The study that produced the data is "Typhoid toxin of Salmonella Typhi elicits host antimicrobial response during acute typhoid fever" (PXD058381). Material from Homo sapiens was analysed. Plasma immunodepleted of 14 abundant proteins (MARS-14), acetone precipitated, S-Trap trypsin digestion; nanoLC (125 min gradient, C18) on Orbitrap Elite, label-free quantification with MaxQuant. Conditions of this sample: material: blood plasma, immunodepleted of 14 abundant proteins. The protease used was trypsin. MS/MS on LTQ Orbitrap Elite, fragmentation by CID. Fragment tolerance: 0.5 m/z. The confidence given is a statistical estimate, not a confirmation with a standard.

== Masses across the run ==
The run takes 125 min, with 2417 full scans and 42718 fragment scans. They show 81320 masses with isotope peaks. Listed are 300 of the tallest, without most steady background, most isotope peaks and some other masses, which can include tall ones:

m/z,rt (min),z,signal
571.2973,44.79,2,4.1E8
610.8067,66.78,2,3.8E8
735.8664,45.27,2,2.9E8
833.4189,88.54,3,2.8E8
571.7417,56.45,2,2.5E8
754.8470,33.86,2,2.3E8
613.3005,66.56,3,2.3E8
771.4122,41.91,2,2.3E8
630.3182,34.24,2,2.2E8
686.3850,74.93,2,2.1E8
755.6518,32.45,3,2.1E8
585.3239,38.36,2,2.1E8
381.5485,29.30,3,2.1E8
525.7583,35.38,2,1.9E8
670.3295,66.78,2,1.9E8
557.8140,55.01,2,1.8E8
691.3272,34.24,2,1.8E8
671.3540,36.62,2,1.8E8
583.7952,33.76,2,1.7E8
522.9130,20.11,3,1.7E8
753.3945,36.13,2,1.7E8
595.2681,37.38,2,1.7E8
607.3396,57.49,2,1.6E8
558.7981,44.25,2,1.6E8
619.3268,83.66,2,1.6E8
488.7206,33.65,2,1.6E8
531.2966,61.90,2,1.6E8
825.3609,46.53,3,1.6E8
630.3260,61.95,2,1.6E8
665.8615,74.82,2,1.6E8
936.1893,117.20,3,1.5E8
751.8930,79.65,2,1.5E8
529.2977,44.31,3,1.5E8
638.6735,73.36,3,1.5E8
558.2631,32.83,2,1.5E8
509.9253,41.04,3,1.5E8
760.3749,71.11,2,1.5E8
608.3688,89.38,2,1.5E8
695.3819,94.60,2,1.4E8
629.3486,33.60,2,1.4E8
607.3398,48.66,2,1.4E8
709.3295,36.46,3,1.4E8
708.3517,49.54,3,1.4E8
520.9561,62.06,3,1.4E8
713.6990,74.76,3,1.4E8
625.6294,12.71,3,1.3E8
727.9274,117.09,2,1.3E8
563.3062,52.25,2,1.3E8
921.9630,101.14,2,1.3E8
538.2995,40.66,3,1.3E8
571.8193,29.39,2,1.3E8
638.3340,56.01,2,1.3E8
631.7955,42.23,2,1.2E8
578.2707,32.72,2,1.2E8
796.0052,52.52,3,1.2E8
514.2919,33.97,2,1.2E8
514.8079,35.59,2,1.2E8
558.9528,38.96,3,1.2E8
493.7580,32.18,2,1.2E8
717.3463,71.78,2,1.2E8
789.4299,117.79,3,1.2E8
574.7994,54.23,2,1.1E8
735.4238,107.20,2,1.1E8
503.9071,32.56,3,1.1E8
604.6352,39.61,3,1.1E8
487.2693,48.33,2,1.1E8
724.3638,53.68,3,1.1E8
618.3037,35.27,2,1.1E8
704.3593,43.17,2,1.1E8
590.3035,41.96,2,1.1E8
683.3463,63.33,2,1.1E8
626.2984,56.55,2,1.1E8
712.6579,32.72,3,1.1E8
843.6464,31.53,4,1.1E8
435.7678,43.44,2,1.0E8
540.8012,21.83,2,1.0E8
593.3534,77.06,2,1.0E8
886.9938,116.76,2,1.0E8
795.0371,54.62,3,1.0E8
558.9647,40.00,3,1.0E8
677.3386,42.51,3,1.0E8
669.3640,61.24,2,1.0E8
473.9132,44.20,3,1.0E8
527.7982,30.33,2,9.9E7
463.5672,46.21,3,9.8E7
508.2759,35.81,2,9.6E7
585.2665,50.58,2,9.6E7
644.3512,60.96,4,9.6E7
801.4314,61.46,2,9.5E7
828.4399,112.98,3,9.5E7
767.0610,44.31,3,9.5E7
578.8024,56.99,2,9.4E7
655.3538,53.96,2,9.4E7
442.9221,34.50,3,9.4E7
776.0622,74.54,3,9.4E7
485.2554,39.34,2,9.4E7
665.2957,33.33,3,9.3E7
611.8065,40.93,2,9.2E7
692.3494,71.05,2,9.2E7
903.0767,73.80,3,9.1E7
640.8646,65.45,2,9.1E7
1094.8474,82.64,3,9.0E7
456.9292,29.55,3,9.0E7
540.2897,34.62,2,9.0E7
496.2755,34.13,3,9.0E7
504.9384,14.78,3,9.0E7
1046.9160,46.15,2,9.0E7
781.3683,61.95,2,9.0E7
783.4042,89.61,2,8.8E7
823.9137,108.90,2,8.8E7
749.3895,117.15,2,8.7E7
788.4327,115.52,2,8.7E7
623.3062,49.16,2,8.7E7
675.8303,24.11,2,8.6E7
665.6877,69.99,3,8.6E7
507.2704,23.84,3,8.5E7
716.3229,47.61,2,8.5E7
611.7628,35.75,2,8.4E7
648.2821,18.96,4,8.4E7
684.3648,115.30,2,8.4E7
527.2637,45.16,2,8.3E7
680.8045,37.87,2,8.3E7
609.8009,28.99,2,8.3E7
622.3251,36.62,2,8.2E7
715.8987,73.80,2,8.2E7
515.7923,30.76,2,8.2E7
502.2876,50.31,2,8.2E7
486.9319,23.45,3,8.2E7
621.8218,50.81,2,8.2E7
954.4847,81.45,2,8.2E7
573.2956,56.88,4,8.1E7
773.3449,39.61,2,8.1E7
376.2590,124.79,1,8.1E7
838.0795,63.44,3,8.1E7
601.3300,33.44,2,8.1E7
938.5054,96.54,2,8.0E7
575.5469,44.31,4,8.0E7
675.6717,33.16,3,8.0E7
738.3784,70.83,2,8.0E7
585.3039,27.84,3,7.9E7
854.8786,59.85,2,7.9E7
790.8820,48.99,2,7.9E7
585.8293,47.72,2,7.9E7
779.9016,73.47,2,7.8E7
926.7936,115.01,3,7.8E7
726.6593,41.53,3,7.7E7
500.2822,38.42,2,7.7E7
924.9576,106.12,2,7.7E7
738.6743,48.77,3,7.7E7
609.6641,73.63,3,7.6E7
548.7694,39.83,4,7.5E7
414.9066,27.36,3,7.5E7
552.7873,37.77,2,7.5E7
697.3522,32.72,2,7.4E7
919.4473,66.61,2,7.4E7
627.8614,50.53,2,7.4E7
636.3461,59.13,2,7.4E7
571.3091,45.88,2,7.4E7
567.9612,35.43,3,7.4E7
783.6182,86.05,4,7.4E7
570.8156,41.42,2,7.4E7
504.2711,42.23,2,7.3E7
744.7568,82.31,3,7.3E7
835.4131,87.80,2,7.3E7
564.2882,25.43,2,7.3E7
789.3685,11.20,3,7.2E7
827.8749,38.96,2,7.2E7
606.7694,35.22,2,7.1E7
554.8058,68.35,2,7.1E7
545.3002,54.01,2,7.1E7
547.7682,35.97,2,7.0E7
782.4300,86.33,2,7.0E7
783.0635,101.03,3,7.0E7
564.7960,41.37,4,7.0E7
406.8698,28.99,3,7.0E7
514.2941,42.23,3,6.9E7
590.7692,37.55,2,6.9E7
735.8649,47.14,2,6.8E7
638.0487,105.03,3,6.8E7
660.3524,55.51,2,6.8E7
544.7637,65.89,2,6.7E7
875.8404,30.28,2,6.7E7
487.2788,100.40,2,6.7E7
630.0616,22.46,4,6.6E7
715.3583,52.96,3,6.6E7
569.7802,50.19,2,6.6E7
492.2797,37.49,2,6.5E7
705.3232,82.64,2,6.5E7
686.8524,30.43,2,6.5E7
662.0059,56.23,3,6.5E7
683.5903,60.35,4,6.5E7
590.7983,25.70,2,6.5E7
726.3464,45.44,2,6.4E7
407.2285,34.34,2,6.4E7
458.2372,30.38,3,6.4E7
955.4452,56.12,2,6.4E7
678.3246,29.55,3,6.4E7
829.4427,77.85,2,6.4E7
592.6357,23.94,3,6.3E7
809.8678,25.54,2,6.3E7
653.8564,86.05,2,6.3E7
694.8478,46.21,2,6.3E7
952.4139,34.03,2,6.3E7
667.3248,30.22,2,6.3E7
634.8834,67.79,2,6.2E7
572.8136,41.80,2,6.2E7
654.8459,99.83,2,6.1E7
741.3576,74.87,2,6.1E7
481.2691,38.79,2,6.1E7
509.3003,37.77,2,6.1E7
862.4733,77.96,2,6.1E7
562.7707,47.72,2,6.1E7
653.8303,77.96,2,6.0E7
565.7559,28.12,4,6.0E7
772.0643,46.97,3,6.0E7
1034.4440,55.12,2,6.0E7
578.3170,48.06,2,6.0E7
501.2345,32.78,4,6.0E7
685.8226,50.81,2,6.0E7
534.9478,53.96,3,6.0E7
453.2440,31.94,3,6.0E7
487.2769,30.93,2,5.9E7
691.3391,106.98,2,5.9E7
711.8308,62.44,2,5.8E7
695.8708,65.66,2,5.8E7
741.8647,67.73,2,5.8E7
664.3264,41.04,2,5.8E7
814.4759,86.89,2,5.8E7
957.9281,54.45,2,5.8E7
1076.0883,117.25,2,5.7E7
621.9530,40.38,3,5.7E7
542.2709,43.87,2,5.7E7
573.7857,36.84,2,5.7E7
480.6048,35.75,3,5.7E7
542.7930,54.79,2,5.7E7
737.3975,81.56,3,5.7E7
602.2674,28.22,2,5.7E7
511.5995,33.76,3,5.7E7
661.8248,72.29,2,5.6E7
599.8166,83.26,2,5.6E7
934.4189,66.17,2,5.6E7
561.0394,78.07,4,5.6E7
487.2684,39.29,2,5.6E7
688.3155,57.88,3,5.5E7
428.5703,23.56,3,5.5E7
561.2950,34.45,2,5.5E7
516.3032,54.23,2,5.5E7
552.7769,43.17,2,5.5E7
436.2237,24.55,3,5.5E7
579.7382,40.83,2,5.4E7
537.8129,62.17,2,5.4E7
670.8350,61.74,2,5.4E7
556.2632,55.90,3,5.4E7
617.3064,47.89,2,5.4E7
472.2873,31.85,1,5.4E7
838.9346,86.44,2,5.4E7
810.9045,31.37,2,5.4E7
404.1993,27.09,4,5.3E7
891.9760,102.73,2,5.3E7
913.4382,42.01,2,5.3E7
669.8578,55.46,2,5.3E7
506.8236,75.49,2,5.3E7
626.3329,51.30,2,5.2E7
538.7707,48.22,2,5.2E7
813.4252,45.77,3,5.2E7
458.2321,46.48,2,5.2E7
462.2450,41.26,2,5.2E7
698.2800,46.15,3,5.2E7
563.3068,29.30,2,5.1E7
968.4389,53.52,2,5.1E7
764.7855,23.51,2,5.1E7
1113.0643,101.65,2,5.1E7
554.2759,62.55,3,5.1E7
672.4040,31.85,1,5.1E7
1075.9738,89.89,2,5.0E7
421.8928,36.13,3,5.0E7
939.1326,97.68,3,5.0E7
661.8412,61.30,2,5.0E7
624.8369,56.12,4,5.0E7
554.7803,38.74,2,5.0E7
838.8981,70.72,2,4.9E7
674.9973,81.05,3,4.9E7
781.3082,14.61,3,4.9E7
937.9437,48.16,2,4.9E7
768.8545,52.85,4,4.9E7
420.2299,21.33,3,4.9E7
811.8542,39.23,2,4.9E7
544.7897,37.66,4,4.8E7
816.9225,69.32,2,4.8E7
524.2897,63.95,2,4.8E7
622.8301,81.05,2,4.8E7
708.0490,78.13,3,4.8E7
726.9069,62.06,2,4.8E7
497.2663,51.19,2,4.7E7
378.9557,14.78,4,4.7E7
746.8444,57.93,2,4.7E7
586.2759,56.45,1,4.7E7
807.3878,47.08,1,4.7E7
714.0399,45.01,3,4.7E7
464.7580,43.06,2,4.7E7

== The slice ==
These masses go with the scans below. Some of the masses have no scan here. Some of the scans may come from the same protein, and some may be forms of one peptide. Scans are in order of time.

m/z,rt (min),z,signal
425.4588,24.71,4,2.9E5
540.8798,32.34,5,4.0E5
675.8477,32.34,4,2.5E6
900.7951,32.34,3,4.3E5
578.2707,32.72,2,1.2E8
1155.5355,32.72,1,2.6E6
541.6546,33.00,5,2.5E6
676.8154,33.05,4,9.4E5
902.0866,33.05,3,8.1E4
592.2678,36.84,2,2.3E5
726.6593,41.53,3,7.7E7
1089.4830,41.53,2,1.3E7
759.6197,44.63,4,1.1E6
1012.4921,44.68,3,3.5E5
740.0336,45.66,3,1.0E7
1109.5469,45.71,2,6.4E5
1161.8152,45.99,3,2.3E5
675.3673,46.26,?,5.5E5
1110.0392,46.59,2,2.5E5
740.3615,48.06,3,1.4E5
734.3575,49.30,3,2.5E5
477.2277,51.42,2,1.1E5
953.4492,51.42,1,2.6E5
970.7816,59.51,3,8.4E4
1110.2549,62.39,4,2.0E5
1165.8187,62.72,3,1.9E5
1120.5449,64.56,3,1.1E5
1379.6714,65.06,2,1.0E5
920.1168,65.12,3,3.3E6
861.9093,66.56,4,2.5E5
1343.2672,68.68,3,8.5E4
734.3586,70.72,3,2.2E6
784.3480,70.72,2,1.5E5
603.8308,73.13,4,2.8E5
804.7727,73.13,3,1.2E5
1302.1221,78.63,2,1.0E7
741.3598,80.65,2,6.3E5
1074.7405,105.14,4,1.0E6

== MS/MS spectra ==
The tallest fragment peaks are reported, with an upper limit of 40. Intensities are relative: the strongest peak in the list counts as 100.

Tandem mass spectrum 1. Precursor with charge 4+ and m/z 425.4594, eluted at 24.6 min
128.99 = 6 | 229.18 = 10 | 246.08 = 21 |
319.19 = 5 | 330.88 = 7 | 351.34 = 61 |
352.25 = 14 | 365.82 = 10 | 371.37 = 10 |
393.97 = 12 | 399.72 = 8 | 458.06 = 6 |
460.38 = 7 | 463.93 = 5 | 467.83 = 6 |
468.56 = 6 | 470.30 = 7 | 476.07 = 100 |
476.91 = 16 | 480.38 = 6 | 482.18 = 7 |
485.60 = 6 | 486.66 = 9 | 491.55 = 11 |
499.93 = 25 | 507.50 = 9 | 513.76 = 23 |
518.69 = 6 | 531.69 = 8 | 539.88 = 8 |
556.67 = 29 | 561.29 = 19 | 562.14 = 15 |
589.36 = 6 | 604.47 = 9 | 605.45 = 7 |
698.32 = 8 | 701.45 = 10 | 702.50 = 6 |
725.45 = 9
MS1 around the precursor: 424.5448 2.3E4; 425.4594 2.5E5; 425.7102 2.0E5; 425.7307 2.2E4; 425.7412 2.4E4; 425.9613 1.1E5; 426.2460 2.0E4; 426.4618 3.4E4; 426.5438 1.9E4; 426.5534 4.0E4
Peak identities: 507.50 y4, 604.47 y5, 701.45 y6, 351.34 y6(2+), 556.67 y9(2+), 371.37 y9(3+), 476.07 y12(3+), 513.76 y13(3+), 460.38 b4, 499.93 b8(2+)
Putative peptide: C[+57.0215]LGEKWSHPPSC[+57.0215]IK
Probability: 99%
From: Complement factor H (CFH, P08603)

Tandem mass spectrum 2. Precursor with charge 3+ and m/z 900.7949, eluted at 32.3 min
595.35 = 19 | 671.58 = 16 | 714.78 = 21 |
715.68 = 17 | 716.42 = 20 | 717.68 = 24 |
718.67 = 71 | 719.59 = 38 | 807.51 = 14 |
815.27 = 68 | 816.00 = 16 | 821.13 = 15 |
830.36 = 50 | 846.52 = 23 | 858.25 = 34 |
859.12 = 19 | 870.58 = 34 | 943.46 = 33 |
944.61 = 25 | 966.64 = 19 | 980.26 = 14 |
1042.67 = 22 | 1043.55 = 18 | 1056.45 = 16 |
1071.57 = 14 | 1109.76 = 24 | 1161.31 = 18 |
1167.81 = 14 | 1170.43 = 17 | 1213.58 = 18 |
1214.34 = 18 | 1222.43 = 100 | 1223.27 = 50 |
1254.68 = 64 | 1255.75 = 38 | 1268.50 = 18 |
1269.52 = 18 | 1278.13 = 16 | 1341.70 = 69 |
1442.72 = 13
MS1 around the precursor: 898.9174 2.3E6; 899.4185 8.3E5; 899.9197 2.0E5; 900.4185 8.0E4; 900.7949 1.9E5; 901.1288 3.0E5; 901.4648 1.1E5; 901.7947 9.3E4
Peak identities: 716.42 y7, 830.36 y8, 943.46 y9, 1042.67 y10, 1254.68 y12, 1341.70 y13, 671.58 y13(2+), 980.26 y18(2+), 1109.76 y20(2+), 1222.43 y22(2+), 1071.57 b9, 1170.43 b21(2+), 1278.13 b23(2+), 821.13 b14-H2O(2+), 870.58 b15-H2O(2+), 1161.31 b21-H2O(2+), 815.27 y15(2+) or y22(3+), 1213.58 b10-H2O or b22(2+), 944.61 y9 iso1, 1043.55 y10 iso1, 1255.75 y12 iso1
Putative peptide: EKPKC[+57.0215]VEISC[+57.0215]KSPDVINGSPISQK
Probability: 99%
From: Complement factor H (CFH, P08603)

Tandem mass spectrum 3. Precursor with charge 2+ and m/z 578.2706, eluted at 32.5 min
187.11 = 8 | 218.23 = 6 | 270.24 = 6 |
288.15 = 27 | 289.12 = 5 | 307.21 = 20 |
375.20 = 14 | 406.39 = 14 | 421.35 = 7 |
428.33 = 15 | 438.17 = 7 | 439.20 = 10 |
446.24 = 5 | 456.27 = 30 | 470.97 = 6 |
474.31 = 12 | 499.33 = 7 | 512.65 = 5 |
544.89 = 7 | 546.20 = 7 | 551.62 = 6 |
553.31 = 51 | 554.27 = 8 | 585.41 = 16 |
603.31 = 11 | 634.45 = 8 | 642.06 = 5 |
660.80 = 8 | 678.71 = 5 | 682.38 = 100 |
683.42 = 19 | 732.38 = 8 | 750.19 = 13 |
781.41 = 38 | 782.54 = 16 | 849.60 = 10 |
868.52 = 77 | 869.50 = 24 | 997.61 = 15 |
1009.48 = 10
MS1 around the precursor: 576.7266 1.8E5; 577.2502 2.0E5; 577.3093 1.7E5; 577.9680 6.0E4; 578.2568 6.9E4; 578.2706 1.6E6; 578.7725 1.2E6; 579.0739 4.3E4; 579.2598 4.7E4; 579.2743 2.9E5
Peak identities: 307.21 y2, 406.39 y3, 553.31 y4, 682.38 y5, 781.41 y6, 868.52 y7, 997.61 y8, 499.33 y8(2+), 288.15 b3, 375.20 b4, 474.31 b5, 603.31 b6, 1009.48 b9, 270.24 b3-H2O, 456.27 b5-H2O, 585.41 b6-H2O, 732.38 b7-H2O, 446.24 a5, 554.27 y4 iso1, 683.42 y5 iso1, 782.54 y6 iso1, 869.50 y7 iso1
Putative peptide: TGESVEFVC[+57.0215]K
Probability: 99%
From: Complement factor H (CFH, P08603)

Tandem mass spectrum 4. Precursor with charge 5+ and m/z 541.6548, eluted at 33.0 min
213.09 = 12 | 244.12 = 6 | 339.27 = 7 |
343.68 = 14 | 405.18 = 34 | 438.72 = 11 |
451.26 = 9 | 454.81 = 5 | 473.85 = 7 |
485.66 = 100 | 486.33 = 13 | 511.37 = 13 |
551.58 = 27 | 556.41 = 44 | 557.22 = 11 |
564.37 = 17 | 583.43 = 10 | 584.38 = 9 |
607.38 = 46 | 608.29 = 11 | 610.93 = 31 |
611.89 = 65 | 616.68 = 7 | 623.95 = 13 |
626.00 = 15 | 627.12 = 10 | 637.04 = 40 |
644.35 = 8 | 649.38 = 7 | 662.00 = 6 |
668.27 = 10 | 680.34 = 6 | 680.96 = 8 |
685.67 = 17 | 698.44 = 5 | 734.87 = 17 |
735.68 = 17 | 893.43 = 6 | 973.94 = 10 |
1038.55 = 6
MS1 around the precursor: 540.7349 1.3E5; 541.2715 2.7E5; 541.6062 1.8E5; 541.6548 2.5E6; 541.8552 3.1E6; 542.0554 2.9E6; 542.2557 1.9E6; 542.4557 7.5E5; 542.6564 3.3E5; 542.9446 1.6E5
Peak identities: 343.68 y5(2+), 607.38 y10(2+), 485.66 y12(3+), 556.41 y14(3+), 610.93 y15(3+), 734.87 y18(3+), 1038.55 b8, 626.00 b10(2+), 668.27 y5-H2O, 244.12 b2-H2O, 486.33 b4-NH3, 583.43 b5-NH3
Putative peptide: C[+57.0215]TLKPC[+57.0215]DYPDIKHGGLYHENMR
Probability: 90%
From: Complement factor H (CFH, P08603)

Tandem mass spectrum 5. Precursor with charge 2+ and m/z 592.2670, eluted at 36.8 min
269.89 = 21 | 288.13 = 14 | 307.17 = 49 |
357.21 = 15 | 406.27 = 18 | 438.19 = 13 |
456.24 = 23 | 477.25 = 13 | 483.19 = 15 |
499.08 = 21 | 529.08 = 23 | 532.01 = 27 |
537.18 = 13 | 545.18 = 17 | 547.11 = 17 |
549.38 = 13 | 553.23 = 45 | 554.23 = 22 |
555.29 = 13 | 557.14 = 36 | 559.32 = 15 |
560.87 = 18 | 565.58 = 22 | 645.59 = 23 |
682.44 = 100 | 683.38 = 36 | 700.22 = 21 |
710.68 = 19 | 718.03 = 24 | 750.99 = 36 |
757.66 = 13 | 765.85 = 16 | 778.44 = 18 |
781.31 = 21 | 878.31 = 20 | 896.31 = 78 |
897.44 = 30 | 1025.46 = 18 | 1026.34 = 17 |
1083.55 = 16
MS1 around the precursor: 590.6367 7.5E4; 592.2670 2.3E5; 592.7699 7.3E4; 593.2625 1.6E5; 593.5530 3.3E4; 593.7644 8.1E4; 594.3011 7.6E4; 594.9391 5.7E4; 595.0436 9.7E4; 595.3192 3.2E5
Relative to scan 3, the neutral mass is about 27.99 Da heavier. Shared peaks include that scan's b3, y2, y3, y4, y5 and y6. Shifted by that mass: that scan's y7 to 896.31, y8 to 1025.46.
Peak identities: 307.17 y2, 406.27 y3, 553.23 y4, 682.44 y5, 781.31 y6, 896.31 y7, 1025.46 y8, 288.13 b3, 778.44 b7, 554.23 y4 iso1, 683.38 y5 iso1, 897.44 y7 iso1
Putative peptide: TGES[+27.9949]VEFVC[+57.0215]K
Probability: 90%
From: Complement factor H (CFH, P08603)

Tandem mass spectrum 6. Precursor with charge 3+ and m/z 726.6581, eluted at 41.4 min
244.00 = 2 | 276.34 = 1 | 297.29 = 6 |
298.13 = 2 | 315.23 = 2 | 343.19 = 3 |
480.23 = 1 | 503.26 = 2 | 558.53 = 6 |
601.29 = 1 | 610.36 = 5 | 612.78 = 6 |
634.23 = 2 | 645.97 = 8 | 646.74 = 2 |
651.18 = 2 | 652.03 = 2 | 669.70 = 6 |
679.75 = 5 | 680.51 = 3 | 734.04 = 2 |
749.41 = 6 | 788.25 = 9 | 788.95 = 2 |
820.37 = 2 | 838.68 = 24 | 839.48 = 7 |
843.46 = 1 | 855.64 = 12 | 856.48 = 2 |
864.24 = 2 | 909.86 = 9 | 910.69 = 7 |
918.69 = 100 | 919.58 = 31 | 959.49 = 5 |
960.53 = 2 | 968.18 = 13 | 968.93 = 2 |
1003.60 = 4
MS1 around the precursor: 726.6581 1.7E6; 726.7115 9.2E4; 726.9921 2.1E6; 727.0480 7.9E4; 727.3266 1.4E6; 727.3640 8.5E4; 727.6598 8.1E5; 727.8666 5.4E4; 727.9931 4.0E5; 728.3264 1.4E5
Peak identities: 749.41 y6, 959.49 y8, 558.53 y9(2+), 679.75 y11(2+), 788.25 y13(2+), 838.68 y14(2+), 918.69 y15(2+), 612.78 y15(3+), 968.18 y16(2+), 645.97 y16(3+), 1003.60 y17(2+), 244.00 b3, 343.19 b4, 503.26 b5, 820.37 b8, 610.36 b11(2+), 909.86 y15-H2O(2+) or y15-NH3(2+), 960.53 y8 iso1
Putative peptide: GDAVC[+57.0215]TESGWRPLPSC[+57.0215]EEK
Probability: 99%
From: Complement factor H (CFH, P08603)

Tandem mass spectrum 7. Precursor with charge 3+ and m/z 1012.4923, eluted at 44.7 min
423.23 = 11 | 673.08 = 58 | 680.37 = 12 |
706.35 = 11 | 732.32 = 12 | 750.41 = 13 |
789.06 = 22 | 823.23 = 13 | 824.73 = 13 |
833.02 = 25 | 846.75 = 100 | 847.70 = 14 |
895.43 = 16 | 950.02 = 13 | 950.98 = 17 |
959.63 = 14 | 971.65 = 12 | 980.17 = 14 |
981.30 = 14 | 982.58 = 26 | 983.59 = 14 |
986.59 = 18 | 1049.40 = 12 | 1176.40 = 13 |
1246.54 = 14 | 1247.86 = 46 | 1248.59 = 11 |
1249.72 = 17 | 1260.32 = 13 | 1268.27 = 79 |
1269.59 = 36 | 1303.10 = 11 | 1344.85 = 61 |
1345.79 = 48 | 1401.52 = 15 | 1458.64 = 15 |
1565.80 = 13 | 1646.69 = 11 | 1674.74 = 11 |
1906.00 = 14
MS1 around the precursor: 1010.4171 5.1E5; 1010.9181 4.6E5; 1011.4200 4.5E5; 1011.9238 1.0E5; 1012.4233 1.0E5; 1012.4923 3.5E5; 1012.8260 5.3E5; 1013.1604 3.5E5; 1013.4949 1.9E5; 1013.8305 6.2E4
Peak identities: 1247.86 y11, 1344.85 y12, 673.08 y12(2+), 1458.64 y13, 1906.00 y17, 1268.27 y22(2+), 846.75 b14(2+), 1345.79 y12 iso1
Putative peptide: WTGRPTC[+57.0215]RDTSC[+57.0215]VNPPTVQNAYIVSR
Probability: 90%
From: Complement factor H (CFH, P08603)

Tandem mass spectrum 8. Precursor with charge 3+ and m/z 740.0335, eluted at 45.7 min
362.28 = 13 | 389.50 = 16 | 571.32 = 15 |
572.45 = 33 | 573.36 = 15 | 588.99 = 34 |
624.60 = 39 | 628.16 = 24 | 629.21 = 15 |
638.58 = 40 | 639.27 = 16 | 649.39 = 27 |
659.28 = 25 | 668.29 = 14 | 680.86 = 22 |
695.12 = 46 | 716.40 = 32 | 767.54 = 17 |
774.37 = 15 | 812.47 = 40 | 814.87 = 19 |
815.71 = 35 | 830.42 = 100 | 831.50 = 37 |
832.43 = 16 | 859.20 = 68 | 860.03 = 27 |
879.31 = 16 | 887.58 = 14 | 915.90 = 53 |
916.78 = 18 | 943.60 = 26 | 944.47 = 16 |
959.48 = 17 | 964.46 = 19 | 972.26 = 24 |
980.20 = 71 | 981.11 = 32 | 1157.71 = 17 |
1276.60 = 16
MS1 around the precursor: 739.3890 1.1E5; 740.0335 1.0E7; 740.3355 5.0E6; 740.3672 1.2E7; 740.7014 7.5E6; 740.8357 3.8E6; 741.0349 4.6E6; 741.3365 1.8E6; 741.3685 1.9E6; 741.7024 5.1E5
Against scan 2, this peptide measures about 482.28 Da lighter. Recurring here: that scan's y7, y8, y9 and y18(2+).
Peak identities: 362.28 y3, 572.45 y5, 659.28 y6, 716.40 y7, 830.42 y8, 943.60 y9, 1157.71 y11, 628.16 y12(2+), 815.71 y15(2+), 859.20 y16(2+), 915.90 y17(2+), 980.20 y18(2+), 964.46 b8, 588.99 b10(2+), 638.58 b11(2+), 695.12 b12(2+), 571.32 b5-H2O, 814.87 b15-H2O(2+), 573.36 y5 iso1, 831.50 y8 iso1, 944.47 y9 iso1
Putative peptide: C[+57.0215]VEISC[+57.0215]KSPDVINGSPISQK
Probability: 99%
From: Complement factor H (CFH, P08603)

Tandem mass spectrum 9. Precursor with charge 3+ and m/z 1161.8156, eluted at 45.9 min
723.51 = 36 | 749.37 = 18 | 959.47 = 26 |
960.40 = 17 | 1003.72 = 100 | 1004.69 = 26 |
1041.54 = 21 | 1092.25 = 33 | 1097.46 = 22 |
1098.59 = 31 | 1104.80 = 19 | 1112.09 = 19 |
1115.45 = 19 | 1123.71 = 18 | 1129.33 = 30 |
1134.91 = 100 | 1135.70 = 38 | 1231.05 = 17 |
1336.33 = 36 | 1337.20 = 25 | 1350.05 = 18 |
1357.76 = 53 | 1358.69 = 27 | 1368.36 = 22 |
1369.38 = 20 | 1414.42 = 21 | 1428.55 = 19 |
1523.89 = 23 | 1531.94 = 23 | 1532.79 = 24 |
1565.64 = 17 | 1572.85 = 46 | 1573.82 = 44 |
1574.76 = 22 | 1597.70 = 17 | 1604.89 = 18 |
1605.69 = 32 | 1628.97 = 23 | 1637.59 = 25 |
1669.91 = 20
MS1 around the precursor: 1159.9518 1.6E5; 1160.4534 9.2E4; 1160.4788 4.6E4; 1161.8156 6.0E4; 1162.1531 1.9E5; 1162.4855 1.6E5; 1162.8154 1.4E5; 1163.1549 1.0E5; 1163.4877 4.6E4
Against scan 6, this peptide measures about 1305.47 Da heavier. The peaks in common include scan 6's y6, y8 and y17(2+).
Peak identities: 749.37 y6, 959.47 y8, 1115.45 y9, 723.51 y12(2+), 1003.72 y17(2+), 1531.94 y26(2+), 1092.25 b19(2+), 1368.36 b23(2+), 1604.89 b27(2+), 1098.59 y9-NH3, 960.40 y8 iso1
Putative peptide: C[+57.0215]NM[+15.9949]GYEYSERGDAVC[+57.0215]TESGWRPLPSC[+57.0215]EEK
Probability: 90%
From: Complement factor H (CFH, P08603)

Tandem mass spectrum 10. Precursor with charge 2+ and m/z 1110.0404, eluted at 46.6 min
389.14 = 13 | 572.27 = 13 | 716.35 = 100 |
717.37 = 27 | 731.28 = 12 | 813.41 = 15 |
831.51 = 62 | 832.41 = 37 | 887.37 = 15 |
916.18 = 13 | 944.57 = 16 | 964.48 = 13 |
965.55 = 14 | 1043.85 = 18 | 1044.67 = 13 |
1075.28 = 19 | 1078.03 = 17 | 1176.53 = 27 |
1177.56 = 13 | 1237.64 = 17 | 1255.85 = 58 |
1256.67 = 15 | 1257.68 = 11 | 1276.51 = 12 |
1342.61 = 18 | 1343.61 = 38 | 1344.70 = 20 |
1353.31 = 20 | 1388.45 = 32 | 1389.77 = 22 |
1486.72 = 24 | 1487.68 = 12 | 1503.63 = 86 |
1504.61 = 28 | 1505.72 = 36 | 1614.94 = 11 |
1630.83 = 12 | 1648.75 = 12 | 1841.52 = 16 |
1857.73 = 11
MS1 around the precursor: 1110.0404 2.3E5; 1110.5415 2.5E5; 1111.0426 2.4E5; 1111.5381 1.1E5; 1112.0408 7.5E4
Compared with scan 8, this peptide measures about 0.99 Da heavier. Shared peaks include scan 8's b8, y5, y7 and y17(2+).
Peak identities: 572.27 y5, 716.35 y7, 831.51 y8, 944.57 y9, 1255.85 y12, 1342.61 y13, 1630.83 y15, 916.18 y17(2+), 389.14 b3, 964.48 b8, 1176.53 b10, 1388.45 b12, 1503.63 b13, 1857.73 b17, 813.41 y8-H2O, 1237.64 y12-H2O, 731.28 b6-H2O, 1486.72 b13-NH3, 717.37 y7 iso1, 832.41 y8 iso1, 1177.56 b10 iso1, 1256.67 y12 iso1, 1487.68 b13-NH3 iso1, 1504.61 b13 iso1
Putative peptide: C[+57.0215]VEISC[+57.0215]KSPDVIN[+0.9840]GSPISQK
Probability: 98%
From: Complement factor H (CFH, P08603)

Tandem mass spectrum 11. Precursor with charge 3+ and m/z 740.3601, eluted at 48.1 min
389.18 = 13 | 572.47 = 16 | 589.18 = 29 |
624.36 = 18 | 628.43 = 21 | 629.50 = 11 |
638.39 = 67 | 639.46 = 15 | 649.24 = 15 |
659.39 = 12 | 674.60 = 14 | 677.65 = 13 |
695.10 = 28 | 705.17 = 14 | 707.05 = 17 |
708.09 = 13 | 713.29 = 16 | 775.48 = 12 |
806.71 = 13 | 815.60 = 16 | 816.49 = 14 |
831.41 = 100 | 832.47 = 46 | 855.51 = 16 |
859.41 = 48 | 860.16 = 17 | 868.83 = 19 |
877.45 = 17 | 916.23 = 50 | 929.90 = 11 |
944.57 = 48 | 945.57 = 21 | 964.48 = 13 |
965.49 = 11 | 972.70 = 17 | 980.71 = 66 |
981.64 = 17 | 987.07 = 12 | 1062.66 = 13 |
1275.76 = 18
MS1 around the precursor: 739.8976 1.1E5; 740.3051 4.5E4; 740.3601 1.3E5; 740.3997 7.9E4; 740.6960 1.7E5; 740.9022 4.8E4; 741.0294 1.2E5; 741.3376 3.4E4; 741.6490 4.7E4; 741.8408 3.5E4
Same neutral mass as scan 10, in a different charge state, but 2 min later. The peaks in common include that scan's b3, b8, y5, y8, y9 and y17(2+).
Peak identities: 572.47 y5, 659.39 y6, 831.41 y8, 944.57 y9, 628.43 y12(2+), 916.23 y17(2+), 980.71 y18(2+), 389.18 b3, 877.45 b7, 964.48 b8, 1275.76 b11, 638.39 b11(2+), 695.10 b12(2+), 929.90 b17(2+), 589.18 b5 or b10(2+), 859.41 y16(2+) or b7-H2O, 832.47 y8 iso1, 945.57 y9 iso1
Putative peptide: C[+57.0215]VEISC[+57.0215]KSPDVIN[+0.9840]GSPISQK
Probability: 95%
From: Complement factor H (CFH, P08603)

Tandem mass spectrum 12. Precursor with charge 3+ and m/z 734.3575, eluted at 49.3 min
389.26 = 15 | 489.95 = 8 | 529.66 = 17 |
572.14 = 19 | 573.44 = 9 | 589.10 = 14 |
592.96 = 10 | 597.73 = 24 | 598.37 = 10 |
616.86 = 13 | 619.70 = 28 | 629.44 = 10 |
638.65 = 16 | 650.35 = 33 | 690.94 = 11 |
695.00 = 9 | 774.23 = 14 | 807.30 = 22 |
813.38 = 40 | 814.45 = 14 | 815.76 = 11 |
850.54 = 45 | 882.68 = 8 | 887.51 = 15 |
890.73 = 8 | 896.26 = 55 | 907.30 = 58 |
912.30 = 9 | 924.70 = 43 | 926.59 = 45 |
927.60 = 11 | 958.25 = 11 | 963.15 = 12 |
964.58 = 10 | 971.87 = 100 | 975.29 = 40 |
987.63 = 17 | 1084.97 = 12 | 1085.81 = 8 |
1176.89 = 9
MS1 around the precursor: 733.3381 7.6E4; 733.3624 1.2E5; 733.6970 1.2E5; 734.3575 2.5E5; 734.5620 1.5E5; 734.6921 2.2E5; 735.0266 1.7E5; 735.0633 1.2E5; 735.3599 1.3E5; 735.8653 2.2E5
Peak identities: 572.14 y5, 813.38 y8, 926.59 y9, 619.70 y12(2+), 850.54 y16(2+), 907.30 y17(2+), 971.87 y18(2+), 389.26 b3, 638.65 b11(2+), 695.00 b12(2+), 815.76 b15(2+), 629.44 b11-H2O(2+), 589.10 b5 or b10(2+), 814.45 y8 iso1, 927.60 y9 iso1
Putative peptide: C[+57.0215]VEISC[+57.0215]KSPDVIN[-17.0265]GSPISQK
Probability: 35%
From: Complement factor H (CFH, P08603), if the peptide is right

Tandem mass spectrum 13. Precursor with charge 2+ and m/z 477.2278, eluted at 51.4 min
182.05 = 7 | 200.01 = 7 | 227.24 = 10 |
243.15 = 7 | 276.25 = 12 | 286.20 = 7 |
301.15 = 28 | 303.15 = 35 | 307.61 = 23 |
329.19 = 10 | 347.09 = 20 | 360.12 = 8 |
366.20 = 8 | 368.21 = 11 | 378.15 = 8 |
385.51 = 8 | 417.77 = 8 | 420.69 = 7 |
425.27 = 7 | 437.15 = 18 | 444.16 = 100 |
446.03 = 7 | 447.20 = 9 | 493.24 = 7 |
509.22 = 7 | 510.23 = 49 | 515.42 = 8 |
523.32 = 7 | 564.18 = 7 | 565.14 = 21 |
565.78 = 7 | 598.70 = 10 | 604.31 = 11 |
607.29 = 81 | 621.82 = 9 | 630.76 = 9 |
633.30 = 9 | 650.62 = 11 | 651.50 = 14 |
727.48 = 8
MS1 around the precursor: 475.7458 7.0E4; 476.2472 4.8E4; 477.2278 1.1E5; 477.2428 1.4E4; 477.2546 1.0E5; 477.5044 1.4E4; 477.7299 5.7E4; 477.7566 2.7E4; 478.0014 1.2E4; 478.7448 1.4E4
Peak identities: 276.25 y2, 444.16 y4, 607.29 y5, 200.01 b2, 510.23 b4, 182.05 b2-H2O, 493.24 b4-NH3, 329.19 b3-H2O or y3-H2O, 347.09 b3 or y3
Putative peptide: [+27.9949]-NGFYPATR
Probability: 85%
From: Complement factor H (CFH, P08603)

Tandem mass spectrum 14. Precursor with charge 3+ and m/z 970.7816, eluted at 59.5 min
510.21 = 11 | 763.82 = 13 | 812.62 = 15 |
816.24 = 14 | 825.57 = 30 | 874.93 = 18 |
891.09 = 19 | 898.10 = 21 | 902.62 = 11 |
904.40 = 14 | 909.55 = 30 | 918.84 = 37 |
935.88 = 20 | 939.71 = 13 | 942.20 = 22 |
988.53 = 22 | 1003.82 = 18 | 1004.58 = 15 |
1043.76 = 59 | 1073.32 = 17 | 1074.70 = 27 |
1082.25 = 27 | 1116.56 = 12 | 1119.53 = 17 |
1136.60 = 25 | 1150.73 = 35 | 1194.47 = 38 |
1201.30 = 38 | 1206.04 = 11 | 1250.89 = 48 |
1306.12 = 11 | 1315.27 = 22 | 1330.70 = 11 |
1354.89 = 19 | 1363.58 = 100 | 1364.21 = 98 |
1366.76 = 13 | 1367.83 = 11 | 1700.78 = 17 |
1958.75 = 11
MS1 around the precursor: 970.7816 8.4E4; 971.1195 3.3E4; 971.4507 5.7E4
Peak identities: 510.21 y4, 825.57 y7, 988.53 y8, 1116.56 y9, 1366.76 y11, 918.84 y15(2+), 1082.25 y19(2+), 1150.73 y20(2+), 1194.47 y21(2+), 1315.27 y23(2+), 1363.58 y24(2+), 909.55 y24(3+), 942.20 y25(3+), 904.40 b9, 1074.70 b11, 898.10 b17(2+), 1043.76 b19(2+), 1136.60 b21(2+), 1201.30 b22(2+), 1073.32 y19-H2O(2+), 1306.12 y23-H2O(2+), 1354.89 y24-H2O(2+), 1003.82 b10 or y17(2+), 1250.89 y22(2+) or b23(2+), 1367.83 y11 iso1
Putative peptide: SPPEISHGVVAHMSDSYQYGEEVTYK
Probability: 99%
From: Complement factor H (CFH, P08603)

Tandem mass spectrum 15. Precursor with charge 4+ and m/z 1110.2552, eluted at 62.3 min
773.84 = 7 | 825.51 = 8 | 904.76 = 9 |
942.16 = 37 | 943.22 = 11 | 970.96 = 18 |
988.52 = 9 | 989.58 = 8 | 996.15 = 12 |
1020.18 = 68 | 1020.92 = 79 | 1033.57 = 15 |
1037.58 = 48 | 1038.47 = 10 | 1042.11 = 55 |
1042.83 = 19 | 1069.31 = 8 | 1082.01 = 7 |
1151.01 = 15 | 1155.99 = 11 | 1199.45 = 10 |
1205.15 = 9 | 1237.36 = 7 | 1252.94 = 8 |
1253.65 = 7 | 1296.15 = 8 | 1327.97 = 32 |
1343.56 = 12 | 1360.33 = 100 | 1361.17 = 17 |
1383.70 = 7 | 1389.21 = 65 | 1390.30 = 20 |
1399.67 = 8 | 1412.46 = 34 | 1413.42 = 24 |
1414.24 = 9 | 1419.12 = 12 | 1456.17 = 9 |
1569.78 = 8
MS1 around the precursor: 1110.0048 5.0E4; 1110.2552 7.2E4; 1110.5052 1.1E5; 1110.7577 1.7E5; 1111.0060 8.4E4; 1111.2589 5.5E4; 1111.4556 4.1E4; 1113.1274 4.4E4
Peak identities: 825.51 y7, 988.52 y8, 1082.01 y19(2+), 1412.46 y25(2+), 942.16 y25(3+), 1456.17 y26(2+), 970.96 y26(3+), 1155.99 y31(3+), 1399.67 b12, 904.76 b16(2+), 1069.31 b19(2+), 1205.15 b32(3+), 1151.01 y20(2+) or b31(3+)
Putative peptide: WSSPPQC[+57.0215]EGLPC[+57.0215]KSPPEISHGVVAHMSDSYQYGEEVTYK via the M+1 peak
Probability: 60%
From: Complement factor H (CFH, P08603), if the peptide is right

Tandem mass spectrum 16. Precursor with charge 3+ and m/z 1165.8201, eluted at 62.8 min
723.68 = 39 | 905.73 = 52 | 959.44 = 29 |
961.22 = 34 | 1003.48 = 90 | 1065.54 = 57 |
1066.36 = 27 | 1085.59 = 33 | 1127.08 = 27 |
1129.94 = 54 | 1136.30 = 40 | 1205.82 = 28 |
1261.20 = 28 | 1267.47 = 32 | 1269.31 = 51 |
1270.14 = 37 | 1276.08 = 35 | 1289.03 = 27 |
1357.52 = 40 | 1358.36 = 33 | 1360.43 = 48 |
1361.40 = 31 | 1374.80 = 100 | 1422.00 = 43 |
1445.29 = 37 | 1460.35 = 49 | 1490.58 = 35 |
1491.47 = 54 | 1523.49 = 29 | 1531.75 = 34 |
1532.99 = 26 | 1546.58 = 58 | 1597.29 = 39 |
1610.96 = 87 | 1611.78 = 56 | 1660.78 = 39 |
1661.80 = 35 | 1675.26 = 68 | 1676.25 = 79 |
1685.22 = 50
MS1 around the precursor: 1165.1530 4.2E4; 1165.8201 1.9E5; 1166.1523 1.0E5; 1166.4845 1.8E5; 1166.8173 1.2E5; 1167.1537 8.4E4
Relative to scan 9, the neutral mass is about 12.01 Da heavier. Recurring here: scan 9's y8, y17(2+) and y26(2+). Shifted by that mass, divided by the ion's charge: that scan's b27(2+) to 1610.96.
Peak identities: 959.44 y8, 1003.48 y17(2+), 1357.52 y23(2+), 1422.00 y24(2+), 1531.75 y26(2+), 1597.29 y27(2+), 1065.54 y27(3+), 1490.58 b12, 1660.78 b14, 1269.31 b21(2+), 1546.58 b26(2+), 1610.96 b27(2+), 1675.26 b28(2+), 1661.80 b14 iso1
Putative peptide: [+27.9949]-C[+57.0215]NMGYEYSERGDAVC[+57.0215]TESGWRPLPSC[+57.0215]EEK
Probability: 75%
From: Complement factor H (CFH, P08603), if the peptide is right

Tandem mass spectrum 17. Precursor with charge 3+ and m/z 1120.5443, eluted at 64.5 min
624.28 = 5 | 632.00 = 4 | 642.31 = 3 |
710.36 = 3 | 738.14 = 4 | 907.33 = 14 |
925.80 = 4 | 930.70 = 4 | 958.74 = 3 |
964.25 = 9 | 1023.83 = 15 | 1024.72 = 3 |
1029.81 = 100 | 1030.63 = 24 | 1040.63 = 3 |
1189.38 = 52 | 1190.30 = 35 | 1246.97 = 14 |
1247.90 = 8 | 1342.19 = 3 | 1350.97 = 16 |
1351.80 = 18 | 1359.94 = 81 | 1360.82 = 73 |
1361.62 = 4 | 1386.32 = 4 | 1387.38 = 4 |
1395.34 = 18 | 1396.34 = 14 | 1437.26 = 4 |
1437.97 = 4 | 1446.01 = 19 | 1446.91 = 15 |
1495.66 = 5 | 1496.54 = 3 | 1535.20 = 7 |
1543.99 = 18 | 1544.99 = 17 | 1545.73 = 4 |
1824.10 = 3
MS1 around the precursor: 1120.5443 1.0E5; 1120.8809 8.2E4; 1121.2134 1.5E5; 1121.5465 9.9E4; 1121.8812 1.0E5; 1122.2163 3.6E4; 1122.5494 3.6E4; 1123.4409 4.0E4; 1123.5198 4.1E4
Peak identities: 738.14 y12(2+), 1189.38 y21(2+), 1246.97 y22(2+), 1359.94 y24(2+), 1395.34 y25(2+), 930.70 y25(3+), 1446.01 y26(2+), 964.25 y26(3+), 1495.66 y27(2+), 642.31 b6, 1342.19 b24(2+), 1386.32 y25-H2O(2+), 624.28 b6-H2O, 1029.81 y28(3+) or b28(3+), 1350.97 y24-H2O(2+) or y24-NH3(2+), 1543.99 y28(2+) or b28(2+)
Putative peptide: C[+57.0215]LPVTAPEN[+0.9840]GKIVSSAMEPDREYHFGQAVR
Probability: 60%
From: Complement factor H (CFH, P08603), if the peptide is right

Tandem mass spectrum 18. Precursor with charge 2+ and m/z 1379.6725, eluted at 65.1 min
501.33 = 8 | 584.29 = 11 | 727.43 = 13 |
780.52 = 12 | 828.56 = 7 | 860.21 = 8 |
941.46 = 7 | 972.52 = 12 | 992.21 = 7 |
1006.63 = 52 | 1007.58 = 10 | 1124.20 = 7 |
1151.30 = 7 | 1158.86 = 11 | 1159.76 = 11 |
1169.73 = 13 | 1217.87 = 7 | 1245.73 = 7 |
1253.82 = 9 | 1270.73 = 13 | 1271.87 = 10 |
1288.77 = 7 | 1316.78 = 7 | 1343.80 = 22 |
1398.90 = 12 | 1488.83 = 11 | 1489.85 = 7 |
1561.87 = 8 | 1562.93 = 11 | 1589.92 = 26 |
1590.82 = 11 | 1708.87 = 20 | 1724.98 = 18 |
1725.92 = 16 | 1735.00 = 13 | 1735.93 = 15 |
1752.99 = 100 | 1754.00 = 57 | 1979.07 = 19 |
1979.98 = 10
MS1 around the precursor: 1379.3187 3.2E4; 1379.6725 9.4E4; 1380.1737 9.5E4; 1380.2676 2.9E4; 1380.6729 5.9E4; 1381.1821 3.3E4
Peak identities: 780.52 y7, 1006.63 y9, 1169.73 y10, 1270.73 y11, 1398.90 y12, 501.33 b4, 727.43 b6, 828.56 b7, 972.52 b9, 1158.86 b10, 1245.73 b11, 1488.83 b13, 1589.92 b14, 1752.99 b15, 1979.07 b17, 1253.82 y11-NH3, 1343.80 b12-NH3, 1735.00 b15-H2O, 1735.93 b15-NH3, 1124.20 b20-H2O(2+), 1159.76 b21-H2O(2+), 1217.87 a11, 1561.87 a14, 1724.98 a15, 1007.58 y9 iso1, 1271.87 y11 iso1, 1489.85 b13 iso1, 1590.82 b14 iso1, 1754.00 b15 iso1, 1979.98 b17 iso1
Putative peptide: RNTEILTGSWSDQTYPEGTQAIYK
Probability: 90%
From: Complement factor H (CFH, P08603)

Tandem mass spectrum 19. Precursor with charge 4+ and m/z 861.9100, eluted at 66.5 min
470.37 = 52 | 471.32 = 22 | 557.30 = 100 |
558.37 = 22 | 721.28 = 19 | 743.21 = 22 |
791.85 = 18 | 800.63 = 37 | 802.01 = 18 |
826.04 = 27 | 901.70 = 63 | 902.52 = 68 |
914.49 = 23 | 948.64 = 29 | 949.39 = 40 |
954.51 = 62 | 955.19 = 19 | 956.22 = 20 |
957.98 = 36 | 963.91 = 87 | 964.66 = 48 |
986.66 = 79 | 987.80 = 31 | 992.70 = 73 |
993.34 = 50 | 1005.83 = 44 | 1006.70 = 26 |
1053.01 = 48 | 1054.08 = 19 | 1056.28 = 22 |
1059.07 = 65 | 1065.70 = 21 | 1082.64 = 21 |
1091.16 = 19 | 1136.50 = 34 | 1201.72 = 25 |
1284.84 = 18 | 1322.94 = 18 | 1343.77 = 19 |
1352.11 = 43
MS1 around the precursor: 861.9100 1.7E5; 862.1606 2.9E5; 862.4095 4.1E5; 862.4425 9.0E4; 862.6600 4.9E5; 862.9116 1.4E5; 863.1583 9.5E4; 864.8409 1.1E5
Peak identities: 470.37 y4, 557.30 y5, 743.21 y6, 800.63 y7, 914.49 y8, 721.28 y19(3+), 1284.84 b12, 956.22 b18(2+), 1005.83 b19(2+), 1056.28 b20(2+), 1136.50 b21(2+), 1201.72 b22(2+), 1352.11 b25(2+), 901.70 b25(3+), 963.91 b26(3+), 992.70 b27(3+), 1091.16 b30(3+), 1082.64 b10-H2O or y29(3+), 1322.94 y24-H2O(2+) or b24(2+), 471.32 y4 iso1, 558.37 y5 iso1
Putative peptide: SIDVAC[+57.0215]HPGYALPKAQTTVTC[+57.0215]MENGWSPTPR
Probability: 90%
From: Complement factor H (CFH, P08603)

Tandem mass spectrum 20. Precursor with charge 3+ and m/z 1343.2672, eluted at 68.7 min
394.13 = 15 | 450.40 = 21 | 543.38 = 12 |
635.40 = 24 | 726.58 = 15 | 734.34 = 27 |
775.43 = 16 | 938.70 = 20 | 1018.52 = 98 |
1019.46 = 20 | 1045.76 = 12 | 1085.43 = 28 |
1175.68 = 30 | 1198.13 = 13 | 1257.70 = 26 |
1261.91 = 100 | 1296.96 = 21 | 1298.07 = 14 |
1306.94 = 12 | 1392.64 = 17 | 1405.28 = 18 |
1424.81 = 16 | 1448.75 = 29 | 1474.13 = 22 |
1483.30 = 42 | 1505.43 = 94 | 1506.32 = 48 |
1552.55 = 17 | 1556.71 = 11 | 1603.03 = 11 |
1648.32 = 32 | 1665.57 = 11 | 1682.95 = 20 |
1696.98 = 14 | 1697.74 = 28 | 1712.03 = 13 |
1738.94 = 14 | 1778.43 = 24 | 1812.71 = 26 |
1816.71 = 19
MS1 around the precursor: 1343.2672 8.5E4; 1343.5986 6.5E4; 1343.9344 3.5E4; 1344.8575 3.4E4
Peak identities: 635.40 y5, 1392.64 y12, 1405.28 y24(2+), 1483.30 y25(2+), 1648.32 y28(2+), 1261.91 b22(2+), 1448.75 b25(2+), 1505.43 b26(2+), 1696.98 b30(2+), 1474.13 y25-H2O(2+)
Putative peptide: GDAVC[+57.0215]TESGWRPLPSC[+57.0215]EEKSC[+57.0215]DNPYIPN[+0.9840]GDYSPLR
Probability: 60%
Not ruled out: GDAVC[+57.0215]TESGWRPLPSC[+57.0215]EEKSC[+57.0215]DN[+0.9840]PYIPNGDYSPLR (10%); GDAVC[+57.0215]TESGWRPLPSC[+57.0215]EEKSC[+57.0215]DNPYIPNGDYSPLR via the M+1 peak (5%)
Either deamidation, or the instrument picked a heavier isotope.
From: Complement factor H (CFH, P08603), if the peptide is right

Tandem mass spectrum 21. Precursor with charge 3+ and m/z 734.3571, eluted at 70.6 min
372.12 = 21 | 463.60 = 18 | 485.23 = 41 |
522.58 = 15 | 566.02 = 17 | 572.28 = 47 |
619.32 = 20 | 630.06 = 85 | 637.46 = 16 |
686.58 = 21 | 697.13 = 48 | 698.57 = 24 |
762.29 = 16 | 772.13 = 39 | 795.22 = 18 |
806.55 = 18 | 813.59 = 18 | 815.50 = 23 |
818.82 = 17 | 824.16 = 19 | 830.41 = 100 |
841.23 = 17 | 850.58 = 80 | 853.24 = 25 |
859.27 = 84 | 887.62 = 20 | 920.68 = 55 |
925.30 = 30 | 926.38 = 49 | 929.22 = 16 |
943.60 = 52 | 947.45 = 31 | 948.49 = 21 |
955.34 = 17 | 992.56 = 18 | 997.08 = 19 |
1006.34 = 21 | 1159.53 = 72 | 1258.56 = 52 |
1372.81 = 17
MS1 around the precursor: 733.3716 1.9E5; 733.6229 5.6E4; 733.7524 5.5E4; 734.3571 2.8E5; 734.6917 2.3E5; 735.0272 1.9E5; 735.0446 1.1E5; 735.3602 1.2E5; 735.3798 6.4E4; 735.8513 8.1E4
Against scan 8, the neutral mass is about 17.03 Da lighter. Shared peaks include that scan's y8, y9 and y16(2+). Moved by the same mass, divided by the ion's charge: scan 8's b8 to 947.45, b11(2+) to 630.06, b12(2+) to 686.58.
Peak identities: 830.41 y8, 943.60 y9, 859.27 y16(2+), 372.12 b3, 485.23 b4, 947.45 b8, 1159.53 b10, 1258.56 b11, 630.06 b11(2+), 686.58 b12(2+), 772.13 b14(2+), 920.68 b17(2+), 572.28 b5 or y5, 619.32 y12-NH3(2+) or y12-H2O(2+), 806.55 b15-H2O(2+) or y15-H2O(2+), 815.50 b15(2+) or y15(2+), 948.49 b8 iso1
Putative peptide: C[+39.9949]VEISC[+57.0215]KSPDVINGSPISQK
Probability: 70%
From: Complement factor H (CFH, P08603), if the peptide is right

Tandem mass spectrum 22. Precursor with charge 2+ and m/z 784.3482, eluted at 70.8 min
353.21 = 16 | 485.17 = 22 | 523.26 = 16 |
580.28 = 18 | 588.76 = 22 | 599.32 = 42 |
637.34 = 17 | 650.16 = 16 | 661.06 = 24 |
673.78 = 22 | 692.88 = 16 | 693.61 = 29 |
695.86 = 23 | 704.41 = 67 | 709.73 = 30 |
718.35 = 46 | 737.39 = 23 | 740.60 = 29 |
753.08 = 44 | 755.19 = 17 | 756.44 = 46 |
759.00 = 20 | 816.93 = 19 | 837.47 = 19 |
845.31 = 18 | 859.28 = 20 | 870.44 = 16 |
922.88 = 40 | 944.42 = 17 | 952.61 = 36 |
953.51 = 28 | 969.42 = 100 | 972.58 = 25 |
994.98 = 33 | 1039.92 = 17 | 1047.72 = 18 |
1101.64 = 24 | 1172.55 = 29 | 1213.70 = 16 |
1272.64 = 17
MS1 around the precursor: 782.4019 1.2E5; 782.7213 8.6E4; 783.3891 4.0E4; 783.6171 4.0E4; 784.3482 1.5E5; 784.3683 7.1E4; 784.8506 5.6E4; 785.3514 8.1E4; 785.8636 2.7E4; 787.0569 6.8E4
Peak identities: 353.21 y3, 969.42 y8, 599.32 b4, 859.28 b6, 972.58 b7, 1101.64 b8, 1272.64 b10, 718.35 b11(2+)
Putative peptide: KC[+57.0215]YFPYLENGYN
Probability: 99%
From: Complement factor H (CFH, P08603) (or a close relative)

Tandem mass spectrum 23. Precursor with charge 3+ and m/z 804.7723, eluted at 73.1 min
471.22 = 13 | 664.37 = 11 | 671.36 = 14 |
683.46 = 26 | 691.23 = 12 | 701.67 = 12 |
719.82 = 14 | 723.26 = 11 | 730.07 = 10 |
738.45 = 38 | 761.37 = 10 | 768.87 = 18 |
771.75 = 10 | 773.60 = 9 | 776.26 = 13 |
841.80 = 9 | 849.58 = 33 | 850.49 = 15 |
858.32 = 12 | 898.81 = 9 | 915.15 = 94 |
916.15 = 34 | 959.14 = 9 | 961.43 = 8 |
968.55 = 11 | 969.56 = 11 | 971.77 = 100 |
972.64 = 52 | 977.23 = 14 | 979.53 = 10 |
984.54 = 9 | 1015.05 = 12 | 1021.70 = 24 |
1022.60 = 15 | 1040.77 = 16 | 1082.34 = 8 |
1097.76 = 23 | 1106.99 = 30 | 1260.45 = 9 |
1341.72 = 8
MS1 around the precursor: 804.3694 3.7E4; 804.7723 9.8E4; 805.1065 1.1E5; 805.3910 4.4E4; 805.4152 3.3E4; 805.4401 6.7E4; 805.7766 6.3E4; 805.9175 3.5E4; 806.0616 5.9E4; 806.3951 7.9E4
Peak identities: 683.46 y6, 968.55 y8, 719.82 y12(2+), 849.58 y14(2+), 915.15 y15(2+), 971.77 y16(2+), 1106.99 y19(2+), 738.45 y19(3+), 471.22 b5, 723.26 b13(2+), 1097.76 y9 or y19-H2O(2+)
Putative peptide: SLGNVIMVC[+57.0215]RKGEWVALNPLR
Probability: 90%
From: Complement factor H (CFH, P08603)

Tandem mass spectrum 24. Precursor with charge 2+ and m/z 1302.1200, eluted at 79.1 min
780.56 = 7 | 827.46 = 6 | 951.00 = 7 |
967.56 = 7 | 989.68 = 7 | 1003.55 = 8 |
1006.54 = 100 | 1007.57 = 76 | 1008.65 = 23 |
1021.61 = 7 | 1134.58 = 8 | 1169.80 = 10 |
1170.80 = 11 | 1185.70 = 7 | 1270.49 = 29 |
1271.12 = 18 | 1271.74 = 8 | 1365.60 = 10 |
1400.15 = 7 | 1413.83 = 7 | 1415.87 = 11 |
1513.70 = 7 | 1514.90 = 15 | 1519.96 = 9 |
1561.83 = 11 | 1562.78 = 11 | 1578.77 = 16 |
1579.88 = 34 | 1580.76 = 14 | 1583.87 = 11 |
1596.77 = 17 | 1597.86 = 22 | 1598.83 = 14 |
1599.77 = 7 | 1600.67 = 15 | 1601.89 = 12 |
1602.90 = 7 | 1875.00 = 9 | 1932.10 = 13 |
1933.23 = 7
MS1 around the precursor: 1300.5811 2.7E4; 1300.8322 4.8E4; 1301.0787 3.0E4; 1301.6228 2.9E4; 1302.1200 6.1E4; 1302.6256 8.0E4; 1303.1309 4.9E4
Peak identities: 780.56 y7, 1006.54 y9, 1169.80 y10, 1270.49 y11, 1513.70 y13, 1600.67 y14, 1596.77 b14, 989.68 y9-NH3, 1583.87 y14-NH3, 1415.87 b13-H2O, 1578.77 b14-H2O, 1579.88 b14-NH3, 1007.57 y9 iso1, 1580.76 b14-NH3 iso1
Putative peptide: NTEILTGSWSDQTYPEGTQAIYK via the M+1 peak
Probability: 90%
From: Complement factor H (CFH, P08603)

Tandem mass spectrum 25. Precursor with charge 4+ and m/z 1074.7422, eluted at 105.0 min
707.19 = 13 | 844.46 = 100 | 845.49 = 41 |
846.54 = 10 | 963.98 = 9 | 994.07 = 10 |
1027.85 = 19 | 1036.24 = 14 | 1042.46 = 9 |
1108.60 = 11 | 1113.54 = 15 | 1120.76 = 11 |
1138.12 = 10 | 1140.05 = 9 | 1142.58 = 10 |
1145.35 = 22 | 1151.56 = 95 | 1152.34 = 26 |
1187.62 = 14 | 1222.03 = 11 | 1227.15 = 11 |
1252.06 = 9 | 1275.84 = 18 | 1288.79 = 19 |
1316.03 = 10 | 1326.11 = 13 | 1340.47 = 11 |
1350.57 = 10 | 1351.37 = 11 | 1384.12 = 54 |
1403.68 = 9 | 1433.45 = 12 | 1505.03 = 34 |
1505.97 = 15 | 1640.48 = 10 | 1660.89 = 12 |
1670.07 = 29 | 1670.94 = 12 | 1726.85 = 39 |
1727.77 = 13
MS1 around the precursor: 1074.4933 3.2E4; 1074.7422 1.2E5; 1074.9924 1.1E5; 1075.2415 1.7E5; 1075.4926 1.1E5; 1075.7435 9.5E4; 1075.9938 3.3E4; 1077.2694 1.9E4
Peak identities: 844.46 y7, 1187.62 b10, 1138.12 b19(2+), 1275.84 b21(2+), 1326.11 b22(2+), 1505.03 b25(2+), 1670.07 b28(2+), 1726.85 b29(2+), 1042.46 b9-NH3, 845.49 y7 iso1
Putative peptide: AVYTC[+57.0215]N[+0.9840]EGYQLLGEINYREC[+57.0215]DTDGWTNDIPIC[+57.0215]EVVK
Probability: 20%
Not ruled out: AVYTC[+57.0215]NEGYQLLGEINYREC[+57.0215]DTDGWTNDIPIC[+57.0215]EVVK via the M+1 peak (10%); AVYTC[+57.0215]NEGYQLLGEINYREC[+57.0215]DTDGWTN[+0.9840]DIPIC[+57.0215]EVVK (10%); AVYTC[+57.0215]NEGYQ[+0.9840]LLGEINYREC[+57.0215]DTDGWTNDIPIC[+57.0215]EVVK (5%)
From: Complement factor H (CFH, P08603), if the peptide is right

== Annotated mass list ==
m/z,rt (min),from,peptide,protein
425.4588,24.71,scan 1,C[+57.0215]LGEKWSHPPSC[+57.0215]IK,CFH
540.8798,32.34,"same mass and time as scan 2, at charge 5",EKPKC[+57.0215]VEISC[+57.0215]KSPDVINGSPISQK,CFH
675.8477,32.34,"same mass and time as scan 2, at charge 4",EKPKC[+57.0215]VEISC[+57.0215]KSPDVINGSPISQK,CFH
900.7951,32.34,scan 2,EKPKC[+57.0215]VEISC[+57.0215]KSPDVINGSPISQK,CFH
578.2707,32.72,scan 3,TGESVEFVC[+57.0215]K,CFH
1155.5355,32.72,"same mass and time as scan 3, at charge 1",TGESVEFVC[+57.0215]K,CFH
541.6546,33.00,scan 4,C[+57.0215]TLKPC[+57.0215]DYPDIKHGGLYHENMR,CFH
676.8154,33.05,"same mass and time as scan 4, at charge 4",C[+57.0215]TLKPC[+57.0215]DYPDIKHGGLYHENMR,CFH
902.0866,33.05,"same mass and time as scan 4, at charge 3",C[+57.0215]TLKPC[+57.0215]DYPDIKHGGLYHENMR,CFH
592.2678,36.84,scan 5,TGES[+27.9949]VEFVC[+57.0215]K,CFH
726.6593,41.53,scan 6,GDAVC[+57.0215]TESGWRPLPSC[+57.0215]EEK,CFH
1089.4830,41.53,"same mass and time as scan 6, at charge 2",GDAVC[+57.0215]TESGWRPLPSC[+57.0215]EEK,CFH
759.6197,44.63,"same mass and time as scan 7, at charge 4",WTGRPTC[+57.0215]RDTSC[+57.0215]VNPPTVQNAYIVSR,CFH
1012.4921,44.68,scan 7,WTGRPTC[+57.0215]RDTSC[+57.0215]VNPPTVQNAYIVSR,CFH
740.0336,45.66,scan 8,C[+57.0215]VEISC[+57.0215]KSPDVINGSPISQK,CFH
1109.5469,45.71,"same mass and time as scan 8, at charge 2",C[+57.0215]VEISC[+57.0215]KSPDVINGSPISQK,CFH
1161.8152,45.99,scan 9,C[+57.0215]NM[+15.9949]GYEYSERGDAVC[+57.0215]TESGWRPLPSC[+57.0215]EEK,CFH
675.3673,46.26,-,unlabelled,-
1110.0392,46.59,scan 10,C[+57.0215]VEISC[+57.0215]KSPDVIN[+0.9840]GSPISQK,CFH
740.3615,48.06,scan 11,C[+57.0215]VEISC[+57.0215]KSPDVIN[+0.9840]GSPISQK,CFH
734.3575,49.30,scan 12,C[+57.0215]VEISC[+57.0215]KSPDVIN[-17.0265]GSPISQK (only a guess),"CFH, if the peptide is right"
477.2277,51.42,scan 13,[+27.9949]-NGFYPATR,CFH
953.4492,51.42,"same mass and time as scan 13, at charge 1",[+27.9949]-NGFYPATR,CFH
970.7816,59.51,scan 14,SPPEISHGVVAHMSDSYQYGEEVTYK,CFH
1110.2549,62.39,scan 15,WSSPPQC[+57.0215]EGLPC[+57.0215]KSPPEISHGVVAHMSDSYQYGEEVTYK via the M+1 peak (uncertain),"CFH, if the peptide is right"
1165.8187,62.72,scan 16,[+27.9949]-C[+57.0215]NMGYEYSERGDAVC[+57.0215]TESGWRPLPSC[+57.0215]EEK (uncertain),"CFH, if the peptide is right"
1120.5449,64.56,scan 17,C[+57.0215]LPVTAPEN[+0.9840]GKIVSSAMEPDREYHFGQAVR (uncertain),"CFH, if the peptide is right"
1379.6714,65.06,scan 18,RNTEILTGSWSDQTYPEGTQAIYK,CFH
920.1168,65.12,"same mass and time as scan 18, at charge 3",RNTEILTGSWSDQTYPEGTQAIYK,CFH
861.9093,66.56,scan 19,SIDVAC[+57.0215]HPGYALPKAQTTVTC[+57.0215]MENGWSPTPR,CFH
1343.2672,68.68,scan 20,GDAVC[+57.0215]TESGWRPLPSC[+57.0215]EEKSC[+57.0215]DNPYIPN[+0.9840]GDYSPLR (uncertain),"CFH, if the peptide is right"
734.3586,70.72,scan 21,C[+39.9949]VEISC[+57.0215]KSPDVINGSPISQK (uncertain),"CFH, if the peptide is right"
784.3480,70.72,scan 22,KC[+57.0215]YFPYLENGYN,CFH (or a close relative)
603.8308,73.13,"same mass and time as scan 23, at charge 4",SLGNVIMVC[+57.0215]RKGEWVALNPLR,CFH
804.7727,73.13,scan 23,SLGNVIMVC[+57.0215]RKGEWVALNPLR,CFH
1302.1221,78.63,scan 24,NTEILTGSWSDQTYPEGTQAIYK via the M+1 peak,CFH
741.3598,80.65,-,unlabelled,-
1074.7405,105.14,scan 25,AVYTC[+57.0215]N[+0.9840]EGYQLLGEINYREC[+57.0215]DTDGWTNDIPIC[+57.0215]EVVK (only a guess),"CFH, if the peptide is right"

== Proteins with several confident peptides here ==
- Scans 1, 2, 3, 4, 5, 6, 7, 8, 9, 10, 11, 13, 14, 18, 19, 22, 23 and 24: 15 peptides of Complement factor H (CFH, P08603). These scans cover residues 28-51, 58-78, 201-224, 237-265, 296-303, 320-341, 388-399, 411-441, 933-958, 973-986, 1037-1062 and 1193-1202 of its 1231 residues. 1 of the peptides could also come from a close relative. Scans 12, 15, 16, 17, 20, 21 and 25 may belong here too.